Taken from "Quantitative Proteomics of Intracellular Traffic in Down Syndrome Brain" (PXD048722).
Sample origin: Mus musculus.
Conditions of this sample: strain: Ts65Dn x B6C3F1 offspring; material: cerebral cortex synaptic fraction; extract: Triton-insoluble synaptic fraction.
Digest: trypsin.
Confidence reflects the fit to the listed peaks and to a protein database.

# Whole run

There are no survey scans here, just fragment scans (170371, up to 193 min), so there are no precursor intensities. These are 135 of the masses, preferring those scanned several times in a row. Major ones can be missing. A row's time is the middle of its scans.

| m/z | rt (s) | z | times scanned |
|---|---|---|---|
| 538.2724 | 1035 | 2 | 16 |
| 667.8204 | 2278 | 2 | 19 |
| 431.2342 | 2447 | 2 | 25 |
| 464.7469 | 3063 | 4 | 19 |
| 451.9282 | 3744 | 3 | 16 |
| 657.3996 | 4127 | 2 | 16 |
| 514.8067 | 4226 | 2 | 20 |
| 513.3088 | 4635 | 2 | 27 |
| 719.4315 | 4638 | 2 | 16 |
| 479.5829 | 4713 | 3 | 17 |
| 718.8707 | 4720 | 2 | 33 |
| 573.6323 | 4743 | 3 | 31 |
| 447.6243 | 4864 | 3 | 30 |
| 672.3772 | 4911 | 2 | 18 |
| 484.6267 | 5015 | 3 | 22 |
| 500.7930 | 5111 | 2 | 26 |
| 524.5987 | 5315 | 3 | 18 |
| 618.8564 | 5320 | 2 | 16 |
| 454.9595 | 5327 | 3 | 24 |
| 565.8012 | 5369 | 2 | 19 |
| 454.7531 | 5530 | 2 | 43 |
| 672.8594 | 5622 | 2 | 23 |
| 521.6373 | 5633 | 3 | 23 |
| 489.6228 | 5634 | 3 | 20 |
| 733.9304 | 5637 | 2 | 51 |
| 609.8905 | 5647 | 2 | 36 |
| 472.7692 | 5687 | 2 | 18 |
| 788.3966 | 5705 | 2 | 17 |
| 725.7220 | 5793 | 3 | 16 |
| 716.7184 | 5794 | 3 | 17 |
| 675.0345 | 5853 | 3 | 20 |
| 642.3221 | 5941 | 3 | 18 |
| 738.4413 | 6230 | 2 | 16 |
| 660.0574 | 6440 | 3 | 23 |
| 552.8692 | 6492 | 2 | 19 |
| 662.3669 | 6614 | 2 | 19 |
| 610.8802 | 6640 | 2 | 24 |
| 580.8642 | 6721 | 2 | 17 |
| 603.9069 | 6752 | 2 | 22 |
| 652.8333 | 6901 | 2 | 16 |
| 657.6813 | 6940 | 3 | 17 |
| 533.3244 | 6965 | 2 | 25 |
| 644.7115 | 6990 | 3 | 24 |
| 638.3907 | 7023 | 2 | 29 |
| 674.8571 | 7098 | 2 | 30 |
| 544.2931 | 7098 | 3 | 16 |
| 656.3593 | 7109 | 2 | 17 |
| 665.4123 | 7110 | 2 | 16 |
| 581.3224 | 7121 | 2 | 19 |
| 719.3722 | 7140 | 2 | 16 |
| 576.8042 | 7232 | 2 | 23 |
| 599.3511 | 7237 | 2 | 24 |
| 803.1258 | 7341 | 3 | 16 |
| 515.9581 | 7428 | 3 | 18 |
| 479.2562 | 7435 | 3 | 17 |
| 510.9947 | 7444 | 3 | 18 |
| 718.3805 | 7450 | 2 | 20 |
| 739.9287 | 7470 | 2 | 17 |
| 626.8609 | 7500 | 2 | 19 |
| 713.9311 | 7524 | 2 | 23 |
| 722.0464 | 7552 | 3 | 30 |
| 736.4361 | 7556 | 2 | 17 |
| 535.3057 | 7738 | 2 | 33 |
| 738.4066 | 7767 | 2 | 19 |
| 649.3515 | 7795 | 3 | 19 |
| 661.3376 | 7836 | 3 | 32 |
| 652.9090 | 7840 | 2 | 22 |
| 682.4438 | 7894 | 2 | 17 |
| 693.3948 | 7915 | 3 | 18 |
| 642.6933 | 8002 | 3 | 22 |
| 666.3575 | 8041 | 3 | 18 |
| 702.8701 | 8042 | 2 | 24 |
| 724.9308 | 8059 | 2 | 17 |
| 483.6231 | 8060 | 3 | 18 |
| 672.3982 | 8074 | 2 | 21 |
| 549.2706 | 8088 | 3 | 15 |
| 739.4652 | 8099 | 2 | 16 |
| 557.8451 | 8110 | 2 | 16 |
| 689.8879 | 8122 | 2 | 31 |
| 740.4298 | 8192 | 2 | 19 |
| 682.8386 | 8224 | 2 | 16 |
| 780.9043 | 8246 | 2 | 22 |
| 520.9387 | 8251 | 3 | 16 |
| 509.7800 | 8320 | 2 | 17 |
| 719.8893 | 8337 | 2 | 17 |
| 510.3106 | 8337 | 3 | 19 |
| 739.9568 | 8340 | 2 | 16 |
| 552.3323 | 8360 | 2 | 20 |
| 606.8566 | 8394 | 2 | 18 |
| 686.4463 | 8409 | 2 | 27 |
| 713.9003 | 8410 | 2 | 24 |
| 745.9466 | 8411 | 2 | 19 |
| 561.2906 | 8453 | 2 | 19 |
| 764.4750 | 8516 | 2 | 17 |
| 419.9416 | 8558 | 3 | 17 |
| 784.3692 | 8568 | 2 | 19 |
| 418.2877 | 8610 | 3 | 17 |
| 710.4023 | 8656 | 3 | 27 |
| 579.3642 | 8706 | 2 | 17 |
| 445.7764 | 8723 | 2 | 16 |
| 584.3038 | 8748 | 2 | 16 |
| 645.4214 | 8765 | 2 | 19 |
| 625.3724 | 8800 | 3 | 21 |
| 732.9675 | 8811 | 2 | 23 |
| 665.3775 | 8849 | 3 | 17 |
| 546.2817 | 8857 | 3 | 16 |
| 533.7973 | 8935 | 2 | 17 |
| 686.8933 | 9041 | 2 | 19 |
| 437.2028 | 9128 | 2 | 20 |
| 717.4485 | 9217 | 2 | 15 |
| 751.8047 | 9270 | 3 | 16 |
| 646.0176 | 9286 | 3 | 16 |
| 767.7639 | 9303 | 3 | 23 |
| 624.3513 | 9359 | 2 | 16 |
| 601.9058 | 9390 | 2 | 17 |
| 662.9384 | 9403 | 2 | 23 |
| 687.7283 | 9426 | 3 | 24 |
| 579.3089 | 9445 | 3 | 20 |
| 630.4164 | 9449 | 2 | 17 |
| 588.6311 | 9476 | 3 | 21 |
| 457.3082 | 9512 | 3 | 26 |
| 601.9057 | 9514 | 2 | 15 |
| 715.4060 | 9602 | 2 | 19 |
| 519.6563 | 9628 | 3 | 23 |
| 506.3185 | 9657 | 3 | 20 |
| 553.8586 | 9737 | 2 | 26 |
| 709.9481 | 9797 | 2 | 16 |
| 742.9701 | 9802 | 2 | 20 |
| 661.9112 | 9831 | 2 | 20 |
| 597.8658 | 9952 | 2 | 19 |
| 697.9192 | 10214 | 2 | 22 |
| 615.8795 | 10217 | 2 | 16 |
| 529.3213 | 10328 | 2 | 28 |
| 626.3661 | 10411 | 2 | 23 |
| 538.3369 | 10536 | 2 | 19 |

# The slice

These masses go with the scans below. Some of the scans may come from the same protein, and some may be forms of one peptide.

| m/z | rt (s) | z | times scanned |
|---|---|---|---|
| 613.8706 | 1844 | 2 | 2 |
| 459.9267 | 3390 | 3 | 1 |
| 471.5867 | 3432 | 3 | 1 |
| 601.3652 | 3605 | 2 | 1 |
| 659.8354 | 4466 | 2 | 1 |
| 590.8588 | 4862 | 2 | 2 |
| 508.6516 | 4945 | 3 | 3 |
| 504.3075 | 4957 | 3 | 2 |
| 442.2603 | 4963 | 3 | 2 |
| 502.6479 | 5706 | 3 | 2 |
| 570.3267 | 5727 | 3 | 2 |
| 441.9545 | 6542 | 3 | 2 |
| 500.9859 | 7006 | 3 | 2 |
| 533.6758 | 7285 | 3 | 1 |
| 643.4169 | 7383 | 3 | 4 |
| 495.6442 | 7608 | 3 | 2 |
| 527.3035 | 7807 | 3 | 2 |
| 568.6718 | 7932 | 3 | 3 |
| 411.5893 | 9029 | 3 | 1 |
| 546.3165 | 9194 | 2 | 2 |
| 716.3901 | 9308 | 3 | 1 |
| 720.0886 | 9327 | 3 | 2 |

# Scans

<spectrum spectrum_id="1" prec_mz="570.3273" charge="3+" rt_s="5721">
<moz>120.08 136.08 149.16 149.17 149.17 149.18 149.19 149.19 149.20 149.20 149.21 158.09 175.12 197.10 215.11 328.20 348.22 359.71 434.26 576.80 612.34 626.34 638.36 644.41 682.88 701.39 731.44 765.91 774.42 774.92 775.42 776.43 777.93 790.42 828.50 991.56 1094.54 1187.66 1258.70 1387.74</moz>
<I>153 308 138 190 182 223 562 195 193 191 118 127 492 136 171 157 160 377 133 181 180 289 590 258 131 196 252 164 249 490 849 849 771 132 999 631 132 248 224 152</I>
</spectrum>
Candidates:
1. (+304.21)-EAGRYPSSVLLGR (confidence 0.99)
Peak annotations: y1 (175.12); y6 (644.41); y7 (731.44); y8 (828.50); y9 (991.56); y12²⁺ (638.36); b1 (434.26); b4²⁺ (359.71); b8²⁺ (576.80); b9²⁺ (626.34); b10²⁺ (682.88); y1-NH3 (158.09); y2-NH3 (215.11); y3-NH3 (328.20); y11-NH3 (1187.66); y12-NH3 (1258.70); b4-NH3 (701.39); imm. Y (136.08)

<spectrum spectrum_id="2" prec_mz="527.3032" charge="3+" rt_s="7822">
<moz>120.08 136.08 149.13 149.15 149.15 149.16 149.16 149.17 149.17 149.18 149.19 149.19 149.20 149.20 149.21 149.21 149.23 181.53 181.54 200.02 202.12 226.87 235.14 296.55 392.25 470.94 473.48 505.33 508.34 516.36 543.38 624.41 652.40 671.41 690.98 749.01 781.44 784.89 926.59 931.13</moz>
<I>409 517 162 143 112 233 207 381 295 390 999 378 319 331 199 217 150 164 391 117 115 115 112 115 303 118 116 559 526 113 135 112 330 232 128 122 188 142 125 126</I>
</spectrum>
Candidates:
1. (+304.21)-SLFEQYGK(+304.21) (confidence 0.90)
Peak annotations: y2 (508.34); y3 (671.41); b1 (392.25); b2 (505.33); b3 (652.40); b4 (781.44); a3 (624.41); imm. F (120.08); imm. Y (136.08)

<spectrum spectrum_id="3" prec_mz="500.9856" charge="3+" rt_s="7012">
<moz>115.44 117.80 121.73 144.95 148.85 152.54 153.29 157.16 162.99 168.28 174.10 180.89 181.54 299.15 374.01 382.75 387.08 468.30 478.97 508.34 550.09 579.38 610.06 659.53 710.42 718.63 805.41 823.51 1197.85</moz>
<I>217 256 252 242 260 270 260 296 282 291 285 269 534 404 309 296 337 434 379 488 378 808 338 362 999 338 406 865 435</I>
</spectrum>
Candidates:
1. TPIRLELVAGK(+304.21) (confidence 0.99)
Peak annotations: y2 (508.34); y3 (579.38); b4 (468.30); b6 (710.42); b7 (823.51)

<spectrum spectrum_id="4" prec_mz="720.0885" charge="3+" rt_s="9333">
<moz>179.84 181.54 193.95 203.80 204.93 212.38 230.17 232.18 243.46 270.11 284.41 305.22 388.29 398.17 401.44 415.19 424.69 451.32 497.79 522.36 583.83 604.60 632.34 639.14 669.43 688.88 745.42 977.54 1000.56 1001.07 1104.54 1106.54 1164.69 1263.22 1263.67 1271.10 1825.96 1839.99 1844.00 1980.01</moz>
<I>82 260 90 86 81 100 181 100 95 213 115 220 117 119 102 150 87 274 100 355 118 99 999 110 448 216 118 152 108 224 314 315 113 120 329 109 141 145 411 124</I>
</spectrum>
Candidates:
1. (+42.01)-TRDFK(+304.21)PGDLIFAK(+304.21) (confidence 0.99)
Peak annotations: y1 (451.32); y2 (522.36); y3 (669.43); y8 (1164.69); b3 (415.19); b5²⁺ (497.79); b8 (1263.67); b8²⁺ (632.34); b9²⁺ (688.88); b10²⁺ (745.42); b3-NH3 (398.17); b5-NH3 (977.54); int. PGD (270.11); cleaved tag (305.22)

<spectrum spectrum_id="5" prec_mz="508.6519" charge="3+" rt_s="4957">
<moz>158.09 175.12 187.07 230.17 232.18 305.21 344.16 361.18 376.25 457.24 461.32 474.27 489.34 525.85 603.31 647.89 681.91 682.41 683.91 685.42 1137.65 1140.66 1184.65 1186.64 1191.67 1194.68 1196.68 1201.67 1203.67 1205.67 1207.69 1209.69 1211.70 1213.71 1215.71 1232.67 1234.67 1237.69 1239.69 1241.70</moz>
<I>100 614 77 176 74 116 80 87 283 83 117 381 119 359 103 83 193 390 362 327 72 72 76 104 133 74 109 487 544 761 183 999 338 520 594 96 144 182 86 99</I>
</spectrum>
Candidates:
1. (+304.21)-AIK(+304.21)ELGER (confidence 0.99)
Peak annotations: y1 (175.12); y3 (361.18); y4 (474.27); y5 (603.31); b1 (376.25); b2 (489.34); b3²⁺ (461.32); b4²⁺ (525.85); y1-NH3 (158.09); y3-NH3 (344.16); y4-NH3 (457.24); cleaved tag (305.21)

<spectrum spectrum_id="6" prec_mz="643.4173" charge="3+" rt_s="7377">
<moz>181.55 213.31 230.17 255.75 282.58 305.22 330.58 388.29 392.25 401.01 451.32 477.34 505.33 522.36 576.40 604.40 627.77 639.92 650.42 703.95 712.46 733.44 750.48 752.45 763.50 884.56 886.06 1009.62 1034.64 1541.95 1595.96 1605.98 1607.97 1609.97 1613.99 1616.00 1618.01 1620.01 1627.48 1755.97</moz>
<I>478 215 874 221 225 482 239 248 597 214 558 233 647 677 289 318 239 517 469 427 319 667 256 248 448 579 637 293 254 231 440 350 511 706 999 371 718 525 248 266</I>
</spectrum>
Candidates:
1. (+304.21)-SIVEK(+304.21)IQAK(+304.21) (confidence 0.99)
Peak annotations: y1 (451.32); y2 (522.36); y3 (650.42); y4 (763.50); y7²⁺ (712.46); b1 (392.25); b2 (505.33); b3 (604.40); b4 (733.44); b6²⁺ (639.92); b7²⁺ (703.95); a2 (477.34); a3 (576.40); cleaved tag (305.22)

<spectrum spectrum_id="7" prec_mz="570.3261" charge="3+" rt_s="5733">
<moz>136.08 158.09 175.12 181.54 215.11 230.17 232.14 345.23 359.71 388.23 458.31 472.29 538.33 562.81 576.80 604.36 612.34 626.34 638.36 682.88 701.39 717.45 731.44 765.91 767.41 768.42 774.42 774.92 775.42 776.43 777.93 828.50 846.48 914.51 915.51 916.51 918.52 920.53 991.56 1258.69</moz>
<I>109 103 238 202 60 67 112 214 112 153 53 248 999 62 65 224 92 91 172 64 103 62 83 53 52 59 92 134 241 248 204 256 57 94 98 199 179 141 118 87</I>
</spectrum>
The same precursor as scan 1 and at about the same time. Shared peaks include scan 1's b8²⁺, b9²⁺, b10²⁺, y1, y7, y8, y9 and y12²⁺.
Candidates:
1. (+304.21)-EAGRYPSSVLLGR (confidence 0.99)
Peak annotations: y1 (175.12); y2 (232.14); y3 (345.23); y4 (458.31); y7 (731.44); y8 (828.50); y9 (991.56); y12²⁺ (638.36); b4²⁺ (359.71); b8²⁺ (576.80); b9²⁺ (626.34); b10²⁺ (682.88); y1-NH3 (158.09); y2-NH3 (215.11); y12-NH3 (1258.69); b4-NH3 (701.39); imm. Y (136.08)

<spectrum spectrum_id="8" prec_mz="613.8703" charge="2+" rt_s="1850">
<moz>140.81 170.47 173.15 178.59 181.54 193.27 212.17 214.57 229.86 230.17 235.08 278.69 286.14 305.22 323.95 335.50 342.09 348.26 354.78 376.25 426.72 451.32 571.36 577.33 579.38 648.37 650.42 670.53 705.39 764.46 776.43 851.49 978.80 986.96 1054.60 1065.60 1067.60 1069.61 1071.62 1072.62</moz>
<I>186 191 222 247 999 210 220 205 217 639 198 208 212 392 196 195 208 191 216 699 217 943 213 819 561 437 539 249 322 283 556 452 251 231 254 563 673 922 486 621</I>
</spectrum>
Candidates:
1. (+304.21)-ASNAGAK(+304.21) (confidence 0.99)
Peak annotations: y1 (451.32); y3 (579.38); y4 (650.42); y5 (764.46); y6 (851.49); b1 (376.25); b3 (577.33); b4 (648.37); b5 (705.39); b6 (776.43); a1 (348.26); cleaved tag (305.22)

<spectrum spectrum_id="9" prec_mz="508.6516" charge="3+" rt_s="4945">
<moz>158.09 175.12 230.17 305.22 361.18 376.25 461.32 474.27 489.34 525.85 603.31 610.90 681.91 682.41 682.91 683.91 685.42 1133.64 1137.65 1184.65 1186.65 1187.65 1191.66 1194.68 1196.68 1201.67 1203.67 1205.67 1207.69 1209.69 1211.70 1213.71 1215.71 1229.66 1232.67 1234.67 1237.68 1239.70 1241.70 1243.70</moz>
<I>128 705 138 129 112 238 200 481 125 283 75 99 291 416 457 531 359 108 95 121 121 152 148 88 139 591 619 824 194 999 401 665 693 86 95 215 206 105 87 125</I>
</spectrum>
Same precursor as scan 5 and at about the same time. The peaks in common include that scan's b1, b2, b3²⁺, b4²⁺, y1, y3, y4 and y5.
Candidates:
1. (+304.21)-AIK(+304.21)ELGER (confidence 0.99)
Peak annotations: y1 (175.12); y3 (361.18); y4 (474.27); y5 (603.31); b1 (376.25); b2 (489.34); b3²⁺ (461.32); b4²⁺ (525.85); b6²⁺ (610.90); y1-NH3 (158.09); cleaved tag (305.22)

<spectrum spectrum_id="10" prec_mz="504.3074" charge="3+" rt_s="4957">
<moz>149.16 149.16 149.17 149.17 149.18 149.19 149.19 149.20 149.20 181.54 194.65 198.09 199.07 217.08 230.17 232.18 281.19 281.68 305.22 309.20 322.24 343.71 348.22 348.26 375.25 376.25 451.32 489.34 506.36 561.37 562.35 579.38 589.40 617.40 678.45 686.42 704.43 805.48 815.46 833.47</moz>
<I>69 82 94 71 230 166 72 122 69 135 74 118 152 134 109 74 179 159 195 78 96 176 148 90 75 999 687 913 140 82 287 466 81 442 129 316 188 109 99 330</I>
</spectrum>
Candidates:
1. (+304.21)-ALQSEVQK(+304.21) (confidence 0.99)
Peak annotations: y1 (451.32); y2 (579.38); y3 (678.45); b1 (376.25); b2 (489.34); b3 (617.40); b4 (704.43); b5 (833.47); y2-H2O (561.37); y2-NH3 (562.35); y2-NH3²⁺ (281.68); b4-H2O (686.42); b5-H2O (815.46); a1 (348.26); a3 (589.40); a5 (805.48); int. SE-H2O (199.07); int. SE (217.08); cleaved tag (305.22)

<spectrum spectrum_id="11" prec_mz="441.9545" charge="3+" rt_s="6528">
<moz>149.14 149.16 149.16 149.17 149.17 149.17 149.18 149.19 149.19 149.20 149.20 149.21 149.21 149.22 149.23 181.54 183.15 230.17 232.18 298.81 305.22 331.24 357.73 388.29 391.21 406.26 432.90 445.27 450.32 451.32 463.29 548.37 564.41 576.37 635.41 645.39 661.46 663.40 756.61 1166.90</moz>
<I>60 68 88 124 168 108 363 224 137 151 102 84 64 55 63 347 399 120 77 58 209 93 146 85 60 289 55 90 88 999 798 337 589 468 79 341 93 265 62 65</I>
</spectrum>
Candidates:
1. (+304.21)-TGLSPLK(+304.21) (confidence 0.85)
2. (+304.21)-TGLSPIK(+304.21) (confidence 0.15)
Peak annotations for the leading candidate: y1 (451.32); y2 (564.41); y3 (661.46); y3²⁺ (331.24); b1 (406.26); b2 (463.29); b3 (576.37); b4 (663.40); b2-H2O (445.27); b4-H2O (645.39); a3 (548.37); a4 (635.41); cleaved tag (305.22)

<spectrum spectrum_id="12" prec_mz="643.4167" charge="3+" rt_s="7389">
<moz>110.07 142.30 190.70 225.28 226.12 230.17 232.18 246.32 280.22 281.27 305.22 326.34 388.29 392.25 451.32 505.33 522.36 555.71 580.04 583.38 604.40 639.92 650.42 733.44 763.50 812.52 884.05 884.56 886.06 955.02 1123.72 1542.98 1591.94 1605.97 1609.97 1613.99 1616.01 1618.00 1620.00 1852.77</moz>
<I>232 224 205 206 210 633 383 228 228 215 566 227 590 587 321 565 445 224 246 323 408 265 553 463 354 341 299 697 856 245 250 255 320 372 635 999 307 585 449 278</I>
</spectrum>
The same precursor as scan 6 and at about the same time. Shared peaks include that scan's b2, b3, b4, b6²⁺, y1, y2, y3 and y4.
Candidates:
1. (+304.21)-SIVEK(+304.21)IQAK(+304.21) (confidence 0.99)
Peak annotations: y1 (451.32); y2 (522.36); y3 (650.42); y4 (763.50); b1 (392.25); b2 (505.33); b3 (604.40); b4 (733.44); b5²⁺ (583.38); b6²⁺ (639.92); cleaved tag (305.22)

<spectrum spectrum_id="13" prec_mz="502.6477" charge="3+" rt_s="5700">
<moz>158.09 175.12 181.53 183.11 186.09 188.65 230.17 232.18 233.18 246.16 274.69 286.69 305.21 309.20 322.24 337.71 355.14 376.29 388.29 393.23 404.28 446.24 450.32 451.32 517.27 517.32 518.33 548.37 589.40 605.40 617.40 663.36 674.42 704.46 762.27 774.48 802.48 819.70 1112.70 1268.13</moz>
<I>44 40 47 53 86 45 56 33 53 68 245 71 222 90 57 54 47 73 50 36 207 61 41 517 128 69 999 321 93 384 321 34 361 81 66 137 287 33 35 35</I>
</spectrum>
Candidates:
1. (+304.21)-VNVGQVGPK(+304.21) (confidence 0.99)
Peak annotations: y1 (451.32); y2 (548.37); y2²⁺ (274.69); y3 (605.40); y4 (704.46); b1 (404.28); b2 (518.33); b3 (617.40); b4 (674.42); b5 (802.48); a1 (376.29); a3 (589.40); a5 (774.48); int. GQ-CO (158.09); int. GQ (186.09); cleaved tag (305.21)

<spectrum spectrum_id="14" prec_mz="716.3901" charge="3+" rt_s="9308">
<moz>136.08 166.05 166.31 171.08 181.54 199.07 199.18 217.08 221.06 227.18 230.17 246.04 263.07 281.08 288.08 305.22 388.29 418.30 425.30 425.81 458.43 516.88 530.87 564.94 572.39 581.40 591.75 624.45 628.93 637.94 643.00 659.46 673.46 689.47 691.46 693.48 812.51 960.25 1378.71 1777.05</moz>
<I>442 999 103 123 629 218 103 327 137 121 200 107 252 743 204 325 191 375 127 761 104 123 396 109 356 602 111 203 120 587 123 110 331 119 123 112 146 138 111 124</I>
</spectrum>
Candidates:
1. (+304.21)-LK(+304.21)PLTLAYDGDADM(+15.99) (confidence 0.99)
Peak annotations: y1 (166.05); y2 (281.08); b1 (418.30); b2²⁺ (425.81); b4²⁺ (530.87); b5²⁺ (581.40); b6²⁺ (637.94); b7²⁺ (673.46); b9²⁺ (812.51); y2-CH4SO (217.08); y2-H2O (263.07); b5-H2O²⁺ (572.39); b6-H2O²⁺ (628.93); int. DGD (288.08); imm. Y (136.08); cleaved tag (305.22)

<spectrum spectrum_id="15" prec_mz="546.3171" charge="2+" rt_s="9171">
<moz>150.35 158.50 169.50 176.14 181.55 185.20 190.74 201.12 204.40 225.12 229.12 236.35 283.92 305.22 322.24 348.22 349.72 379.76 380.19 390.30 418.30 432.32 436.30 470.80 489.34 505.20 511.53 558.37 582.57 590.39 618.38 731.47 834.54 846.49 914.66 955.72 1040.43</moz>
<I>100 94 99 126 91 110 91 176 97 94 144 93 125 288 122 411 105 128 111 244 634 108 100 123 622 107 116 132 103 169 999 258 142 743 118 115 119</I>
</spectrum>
Candidates:
1. (+304.21)-LAELDLN (confidence 0.85)
Peak annotations: b1 (418.30); b2 (489.34); b3 (618.38); b4 (731.47); b5 (846.49); y2-NH3 (229.12); a1 (390.30); a3 (590.39); cleaved tag (305.22)

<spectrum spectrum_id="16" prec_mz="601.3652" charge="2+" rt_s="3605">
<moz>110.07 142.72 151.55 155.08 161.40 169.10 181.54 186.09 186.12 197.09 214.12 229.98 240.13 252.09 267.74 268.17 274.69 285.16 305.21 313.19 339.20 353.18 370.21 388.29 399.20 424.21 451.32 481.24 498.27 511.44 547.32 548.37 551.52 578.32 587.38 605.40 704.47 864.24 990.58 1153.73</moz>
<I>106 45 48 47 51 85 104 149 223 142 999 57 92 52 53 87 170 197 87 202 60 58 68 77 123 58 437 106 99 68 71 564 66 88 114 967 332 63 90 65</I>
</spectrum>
Relative to scan 13, this peptide measures about 304.21 Da lighter. Shared peaks include scan 13's y1, y2, y3 and y4. Moved by the same mass: scan 13's b2 to 214.12, b3 to 313.19, b4 to 370.21, b5 to 498.27.
Candidates:
1. VNVGQVGPK(+304.21) (confidence 0.99)
Peak annotations: y1 (451.32); y2 (548.37); y3 (605.40); y4 (704.47); b2 (214.12); b3 (313.19); b4 (370.21); b5 (498.27); y3-H2O (587.38); b2-NH3 (197.09); b4-NH3 (353.18); b5-NH3 (481.24); a2 (186.12); int. GP (155.08); int. GQ (186.09); int. VGQ (285.16); int. NVGQ (399.20); cleaved tag (305.21)

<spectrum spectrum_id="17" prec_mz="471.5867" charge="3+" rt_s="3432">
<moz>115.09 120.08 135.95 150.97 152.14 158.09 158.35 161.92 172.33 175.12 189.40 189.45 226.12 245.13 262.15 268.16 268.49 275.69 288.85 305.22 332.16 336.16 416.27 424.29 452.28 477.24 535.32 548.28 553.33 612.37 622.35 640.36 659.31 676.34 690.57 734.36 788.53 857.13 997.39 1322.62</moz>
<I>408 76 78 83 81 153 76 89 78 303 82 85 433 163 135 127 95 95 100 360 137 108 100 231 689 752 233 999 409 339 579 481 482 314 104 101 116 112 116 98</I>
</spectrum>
Candidates:
1. (+304.21)-FTSPQAGASSR (confidence 0.99)
Peak annotations: y1 (175.12); y2 (262.15); y5 (477.24); y6 (548.28); y7 (676.34); b1 (452.28); b2 (553.33); b3 (640.36); y1-NH3 (158.09); y2-NH3 (245.13); y3-NH3 (332.16); y7-NH3 (659.31); b2-H2O (535.32); b3-H2O (622.35); a1 (424.29); a3 (612.37); int. PQ (226.12); imm. F (120.08); cleaved tag (305.22)

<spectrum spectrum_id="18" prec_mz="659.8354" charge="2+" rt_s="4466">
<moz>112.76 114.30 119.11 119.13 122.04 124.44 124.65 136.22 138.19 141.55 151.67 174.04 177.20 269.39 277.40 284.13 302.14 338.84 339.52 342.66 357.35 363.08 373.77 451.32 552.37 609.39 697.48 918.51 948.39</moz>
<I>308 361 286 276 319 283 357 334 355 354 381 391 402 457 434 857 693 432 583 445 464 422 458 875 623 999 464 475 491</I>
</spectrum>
Candidates:
1. (+42.01)-STAM(+15.99)NFGTK(+304.21) (confidence 0.60)
Peak annotations: y1 (451.32); y2 (552.37); y3 (609.39); b3 (302.14); b3-H2O (284.13)

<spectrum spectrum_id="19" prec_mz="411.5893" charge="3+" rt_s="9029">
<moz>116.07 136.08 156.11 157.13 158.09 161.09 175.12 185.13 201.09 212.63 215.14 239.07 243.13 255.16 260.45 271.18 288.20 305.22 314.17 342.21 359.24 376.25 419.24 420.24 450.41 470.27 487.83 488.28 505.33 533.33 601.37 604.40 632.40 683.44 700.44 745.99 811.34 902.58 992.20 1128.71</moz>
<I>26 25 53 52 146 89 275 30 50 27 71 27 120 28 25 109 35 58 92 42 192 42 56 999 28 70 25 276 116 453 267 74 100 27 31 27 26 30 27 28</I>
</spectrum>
Candidates:
1. (+304.21)-DLVIEALR (confidence 0.99)
Peak annotations: y1 (175.12); y2 (288.20); y3 (359.24); y4 (488.28); y5 (601.37); y6 (700.44); b1 (420.24); b2 (533.33); b3 (632.40); y1-NH3 (158.09); y2-NH3 (271.18); y3-NH3 (342.21); y4-H2O (470.27); a2 (505.33); a3 (604.40); int. AL-CO (157.13); int. AL (185.13); int. EA (201.09); int. IE-CO (215.14); int. IE (243.13); int. IEA (314.17); cleaved tag (305.22)

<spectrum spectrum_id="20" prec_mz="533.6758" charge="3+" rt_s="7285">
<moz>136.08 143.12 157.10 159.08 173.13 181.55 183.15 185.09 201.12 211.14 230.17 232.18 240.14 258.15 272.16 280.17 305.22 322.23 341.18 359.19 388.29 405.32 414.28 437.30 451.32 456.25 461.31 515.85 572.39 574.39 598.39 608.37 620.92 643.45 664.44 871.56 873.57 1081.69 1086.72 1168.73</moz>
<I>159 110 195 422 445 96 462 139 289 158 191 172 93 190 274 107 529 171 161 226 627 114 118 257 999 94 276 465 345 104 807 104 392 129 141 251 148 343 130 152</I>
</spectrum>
Candidates:
1. TGLSPLK(+304.21)FK(+304.21) (confidence 0.99)
Peak annotations: y1 (451.32); y2 (598.39); y3²⁺ (515.85); y4²⁺ (572.39); y5²⁺ (620.92); y6²⁺ (664.44); b2 (159.08); b3 (272.16); b4 (359.19); b5 (456.25); b4-H2O (341.18); int. SP-CO (157.10); int. LS-CO (173.13); int. PL-CO (183.15); int. SP (185.09); int. LS (201.12); int. PL (211.14); int. GLS-H2O (240.14); int. GLS (258.15); int. PLK(+304.21) (643.45); cleaved tag (305.22)

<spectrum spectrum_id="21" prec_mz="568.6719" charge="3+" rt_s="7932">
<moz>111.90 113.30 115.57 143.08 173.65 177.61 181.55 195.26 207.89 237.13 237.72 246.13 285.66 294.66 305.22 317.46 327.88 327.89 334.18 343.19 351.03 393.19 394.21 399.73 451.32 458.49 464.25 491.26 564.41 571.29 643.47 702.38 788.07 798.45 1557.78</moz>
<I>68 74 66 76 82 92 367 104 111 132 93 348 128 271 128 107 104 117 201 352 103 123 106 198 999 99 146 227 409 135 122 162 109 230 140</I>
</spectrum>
Candidates:
1. QPAPPPPLEAAALK(+304.21) (confidence 0.90)
Peak annotations: y1 (451.32); y2 (564.41); b4 (394.21); b5 (491.26); b8 (798.45); b6-NH3 (571.29); cleaved tag (305.22)

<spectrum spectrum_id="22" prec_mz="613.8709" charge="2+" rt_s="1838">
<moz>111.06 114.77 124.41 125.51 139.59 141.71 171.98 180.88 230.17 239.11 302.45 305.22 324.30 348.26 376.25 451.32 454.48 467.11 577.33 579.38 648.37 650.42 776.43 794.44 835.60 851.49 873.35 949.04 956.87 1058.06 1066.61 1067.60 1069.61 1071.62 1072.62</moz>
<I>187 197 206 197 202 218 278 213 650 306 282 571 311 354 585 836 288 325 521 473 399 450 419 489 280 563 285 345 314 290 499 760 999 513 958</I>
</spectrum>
The same precursor as scan 8 and at about the same time. Recurring here: that scan's b1, b3, b4, b6, y1, y3, y4 and y6.
Candidates:
1. (+304.21)-ASNAGAK(+304.21) (confidence 0.90)
Peak annotations: y1 (451.32); y3 (579.38); y4 (650.42); y6 (851.49); b1 (376.25); b3 (577.33); b4 (648.37); b6 (776.43); a1 (348.26); cleaved tag (305.22)

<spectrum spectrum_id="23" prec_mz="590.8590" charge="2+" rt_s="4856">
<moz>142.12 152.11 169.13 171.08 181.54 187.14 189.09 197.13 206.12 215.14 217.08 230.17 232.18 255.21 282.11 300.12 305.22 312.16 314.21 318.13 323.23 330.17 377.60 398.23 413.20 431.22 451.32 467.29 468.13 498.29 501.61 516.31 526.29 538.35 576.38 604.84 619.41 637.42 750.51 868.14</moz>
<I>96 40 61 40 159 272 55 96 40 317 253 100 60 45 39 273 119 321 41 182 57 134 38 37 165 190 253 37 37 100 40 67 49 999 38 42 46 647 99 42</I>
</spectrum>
Candidates:
1. LTDTLVSK(+304.21) (confidence 0.99)
Peak annotations: y1 (451.32); y2 (538.35); y3 (637.42); y4 (750.51); b2 (215.14); b3 (330.17); b4 (431.22); y3-H2O (619.41); b2-H2O (197.13); b3-H2O (312.16); b4-H2O (413.20); b5-H2O (526.29); a2 (187.14); int. TD-CO (189.09); int. TD (217.08); int. TDT-H2O (300.12); int. TLV (314.21); int. TDT (318.13); cleaved tag (305.22)

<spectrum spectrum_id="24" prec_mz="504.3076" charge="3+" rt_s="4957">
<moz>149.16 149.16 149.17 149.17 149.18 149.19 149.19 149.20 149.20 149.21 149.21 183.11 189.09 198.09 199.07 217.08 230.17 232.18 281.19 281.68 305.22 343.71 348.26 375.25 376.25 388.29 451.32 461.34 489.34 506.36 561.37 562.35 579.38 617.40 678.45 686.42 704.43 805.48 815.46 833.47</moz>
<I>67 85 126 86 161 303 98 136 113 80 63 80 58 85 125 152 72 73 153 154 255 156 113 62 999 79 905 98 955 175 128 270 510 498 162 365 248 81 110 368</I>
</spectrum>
Same precursor as scan 10 and at about the same time. Shared peaks include that scan's b1, b2, b3, b4, b5, y1, y2 and y3.
Candidates:
1. (+304.21)-ALQSEVQK(+304.21) (confidence 0.99)
Peak annotations: y1 (451.32); y2 (579.38); y3 (678.45); b1 (376.25); b2 (489.34); b3 (617.40); b4 (704.43); b5 (833.47); y2-H2O (561.37); y2-NH3 (562.35); y2-NH3²⁺ (281.68); b4-H2O (686.42); b5-H2O (815.46); a1 (348.26); a2 (461.34); a5 (805.48); int. SE-CO (189.09); int. SE-H2O (199.07); int. SE (217.08); cleaved tag (305.22)

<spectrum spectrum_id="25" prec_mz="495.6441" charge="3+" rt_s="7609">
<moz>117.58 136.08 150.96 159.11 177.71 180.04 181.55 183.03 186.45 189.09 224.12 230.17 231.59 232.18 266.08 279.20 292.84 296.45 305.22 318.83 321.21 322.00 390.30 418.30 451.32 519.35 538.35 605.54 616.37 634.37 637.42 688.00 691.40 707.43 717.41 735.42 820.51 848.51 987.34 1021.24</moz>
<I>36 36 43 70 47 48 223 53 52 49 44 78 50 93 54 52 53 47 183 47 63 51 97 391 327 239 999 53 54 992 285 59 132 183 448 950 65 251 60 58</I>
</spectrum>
Relative to scan 23, the neutral mass is about 304.21 Da heavier. Recurring here: that scan's y1, y2 and y3. Moved by the same mass: that scan's b2 to 519.35, b3 to 634.37, b4 to 735.42.
Candidates:
1. (+304.21)-LTDTLVSK(+304.21) (confidence 0.98)
Peak annotations: y1 (451.32); y2 (538.35); y3 (637.42); b1 (418.30); b2 (519.35); b3 (634.37); b4 (735.42); b5 (848.51); b3-H2O (616.37); b4-H2O (717.41); a1 (390.30); a4 (707.43); a5 (820.51); cleaved tag (305.22)

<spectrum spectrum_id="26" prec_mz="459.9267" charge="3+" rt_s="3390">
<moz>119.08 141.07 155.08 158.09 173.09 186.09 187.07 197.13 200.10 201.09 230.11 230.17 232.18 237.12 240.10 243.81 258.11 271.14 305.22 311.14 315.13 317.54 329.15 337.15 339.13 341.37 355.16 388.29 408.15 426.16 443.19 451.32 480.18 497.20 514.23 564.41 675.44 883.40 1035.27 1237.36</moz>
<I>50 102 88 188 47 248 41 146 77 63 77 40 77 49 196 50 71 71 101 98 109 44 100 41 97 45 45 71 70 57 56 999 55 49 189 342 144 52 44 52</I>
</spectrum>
Candidates:
1. NAEQAATQLK(+304.21) (confidence 0.99)
Peak annotations: y1 (451.32); y2 (564.41); b2 (186.09); b3 (315.13); b4 (443.19); b5 (514.23); y3-NH3 (675.44); b4-NH3 (426.16); b5-NH3 (497.20); a2 (158.09); int. AT-H2O (155.08); int. AT (173.09); int. QA (200.10); int. AE (201.09); int. TQ (230.11); int. EQ-H2O (240.10); int. EQ (258.11); int. QAA (271.14); int. AEQ-H2O (311.14); int. AEQ (329.15); cleaved tag (305.22)

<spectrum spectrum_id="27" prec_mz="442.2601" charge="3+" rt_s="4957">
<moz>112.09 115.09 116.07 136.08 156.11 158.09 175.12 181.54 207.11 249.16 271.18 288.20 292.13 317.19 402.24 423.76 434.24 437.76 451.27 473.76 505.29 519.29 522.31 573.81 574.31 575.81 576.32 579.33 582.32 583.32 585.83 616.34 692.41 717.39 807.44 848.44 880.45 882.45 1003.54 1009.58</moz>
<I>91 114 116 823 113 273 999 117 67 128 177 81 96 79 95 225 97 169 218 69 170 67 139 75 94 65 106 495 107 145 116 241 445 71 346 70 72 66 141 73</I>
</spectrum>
Candidates:
1. (+304.21)-GRDLGAYLR (confidence 0.99)
Peak annotations: y1 (175.12); y2 (288.20); y3 (451.27); y4 (522.31); y5 (579.33); y6 (692.41); y7 (807.44); b3²⁺ (317.19); b5²⁺ (402.24); b6²⁺ (437.76); b7²⁺ (519.29); y1-NH3 (158.09); y2-NH3 (271.18); y3-NH3 (434.24); y8-NH3²⁺ (473.76); b3-NH3 (616.34); int. GAY (292.13); imm. R-NH3 (112.09); imm. Y (136.08)

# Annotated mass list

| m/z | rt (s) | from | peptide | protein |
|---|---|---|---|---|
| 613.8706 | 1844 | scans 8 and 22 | (+304.21)-ASNAGAK(+304.21) | Cttnbp2 |
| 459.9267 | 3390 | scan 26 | NAEQAATQLK(+304.21) | Ktn1 |
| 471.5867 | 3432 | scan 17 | (+304.21)-FTSPQAGASSR | Cttnbp2 |
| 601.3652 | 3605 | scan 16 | VNVGQVGPK(+304.21) | Thsd7a |
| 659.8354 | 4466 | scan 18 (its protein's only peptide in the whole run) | (+42.01)-STAM(+15.99)NFGTK(+304.21) (uncertain) | Cox19, if the peptide is right (rests on one peptide) |
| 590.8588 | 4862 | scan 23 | LTDTLVSK(+304.21) | Ktn1 |
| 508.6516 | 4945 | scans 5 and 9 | (+304.21)-AIK(+304.21)ELGER | Rtn3 |
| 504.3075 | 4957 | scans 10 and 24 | (+304.21)-ALQSEVQK(+304.21) | a variant or close relative of Ktn1 |
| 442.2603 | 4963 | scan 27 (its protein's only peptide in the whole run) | (+304.21)-GRDLGAYLR | Uqcc2 (rests on one peptide) |
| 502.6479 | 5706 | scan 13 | (+304.21)-VNVGQVGPK(+304.21) | Thsd7a |
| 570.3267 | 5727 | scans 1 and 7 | (+304.21)-EAGRYPSSVLLGR | Rtn3 |
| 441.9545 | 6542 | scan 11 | (+304.21)-TGLSPLK(+304.21) | Cisd3 (or a close relative) |
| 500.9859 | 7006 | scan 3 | TPIRLELVAGK(+304.21) | Cisd3 |
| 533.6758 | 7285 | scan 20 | TGLSPLK(+304.21)FK(+304.21) | Cisd3 |
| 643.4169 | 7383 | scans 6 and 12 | (+304.21)-SIVEK(+304.21)IQAK(+304.21) | Rtn3 |
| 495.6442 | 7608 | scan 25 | (+304.21)-LTDTLVSK(+304.21) | Ktn1 |
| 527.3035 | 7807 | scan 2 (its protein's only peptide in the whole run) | (+304.21)-SLFEQYGK(+304.21) | Rbm4b (or a close relative) (rests on one peptide) |
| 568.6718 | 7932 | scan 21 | QPAPPPPLEAAALK(+304.21) | Ktn1 |
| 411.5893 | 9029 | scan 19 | (+304.21)-DLVIEALR | Cttnbp2 |
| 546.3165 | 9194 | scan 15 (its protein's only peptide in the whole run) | (+304.21)-LAELDLN | Ctps2 (rests on one peptide) |
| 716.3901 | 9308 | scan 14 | (+304.21)-LK(+304.21)PLTLAYDGDADM(+15.99) | Thsd7a |
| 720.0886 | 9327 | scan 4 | (+42.01)-TRDFK(+304.21)PGDLIFAK(+304.21) | Psip1 |

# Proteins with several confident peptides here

- Scans 1, 5, 6, 7, 9 and 12: 3 peptides of Reticulon-3 (Rtn3, Q9ES97). These scans cover residues 288-300, 685-692 and 946-954 of its 964 residues.
- Scans 3, 11 and 20: 3 peptides of CDGSH iron-sulfur domain-containing protein 3, mitochondrial (Cisd3, B1AR13). These scans cover residues 55-65 and 90-98 of its 137 residues. 1 of the peptides could also come from a close relative.
- Scans 8, 17, 19 and 22: 3 peptides of Cortactin-binding protein 2 (Cttnbp2, B9EJA2). These scans cover residues 56-63, 496-506 and 562-568 of its 1648 residues.
- Scans 10, 21, 23, 24, 25 and 26: 4 peptides of Kinectin (Ktn1, Q61595) or of its close relatives.
- Scans 13, 14 and 16: 2 peptides of Thrombospondin type-1 domain-containing protein 7A (Thsd7a, Q69ZU6). These scans cover residues 731-739 and 1632-1645 of its 1645 residues.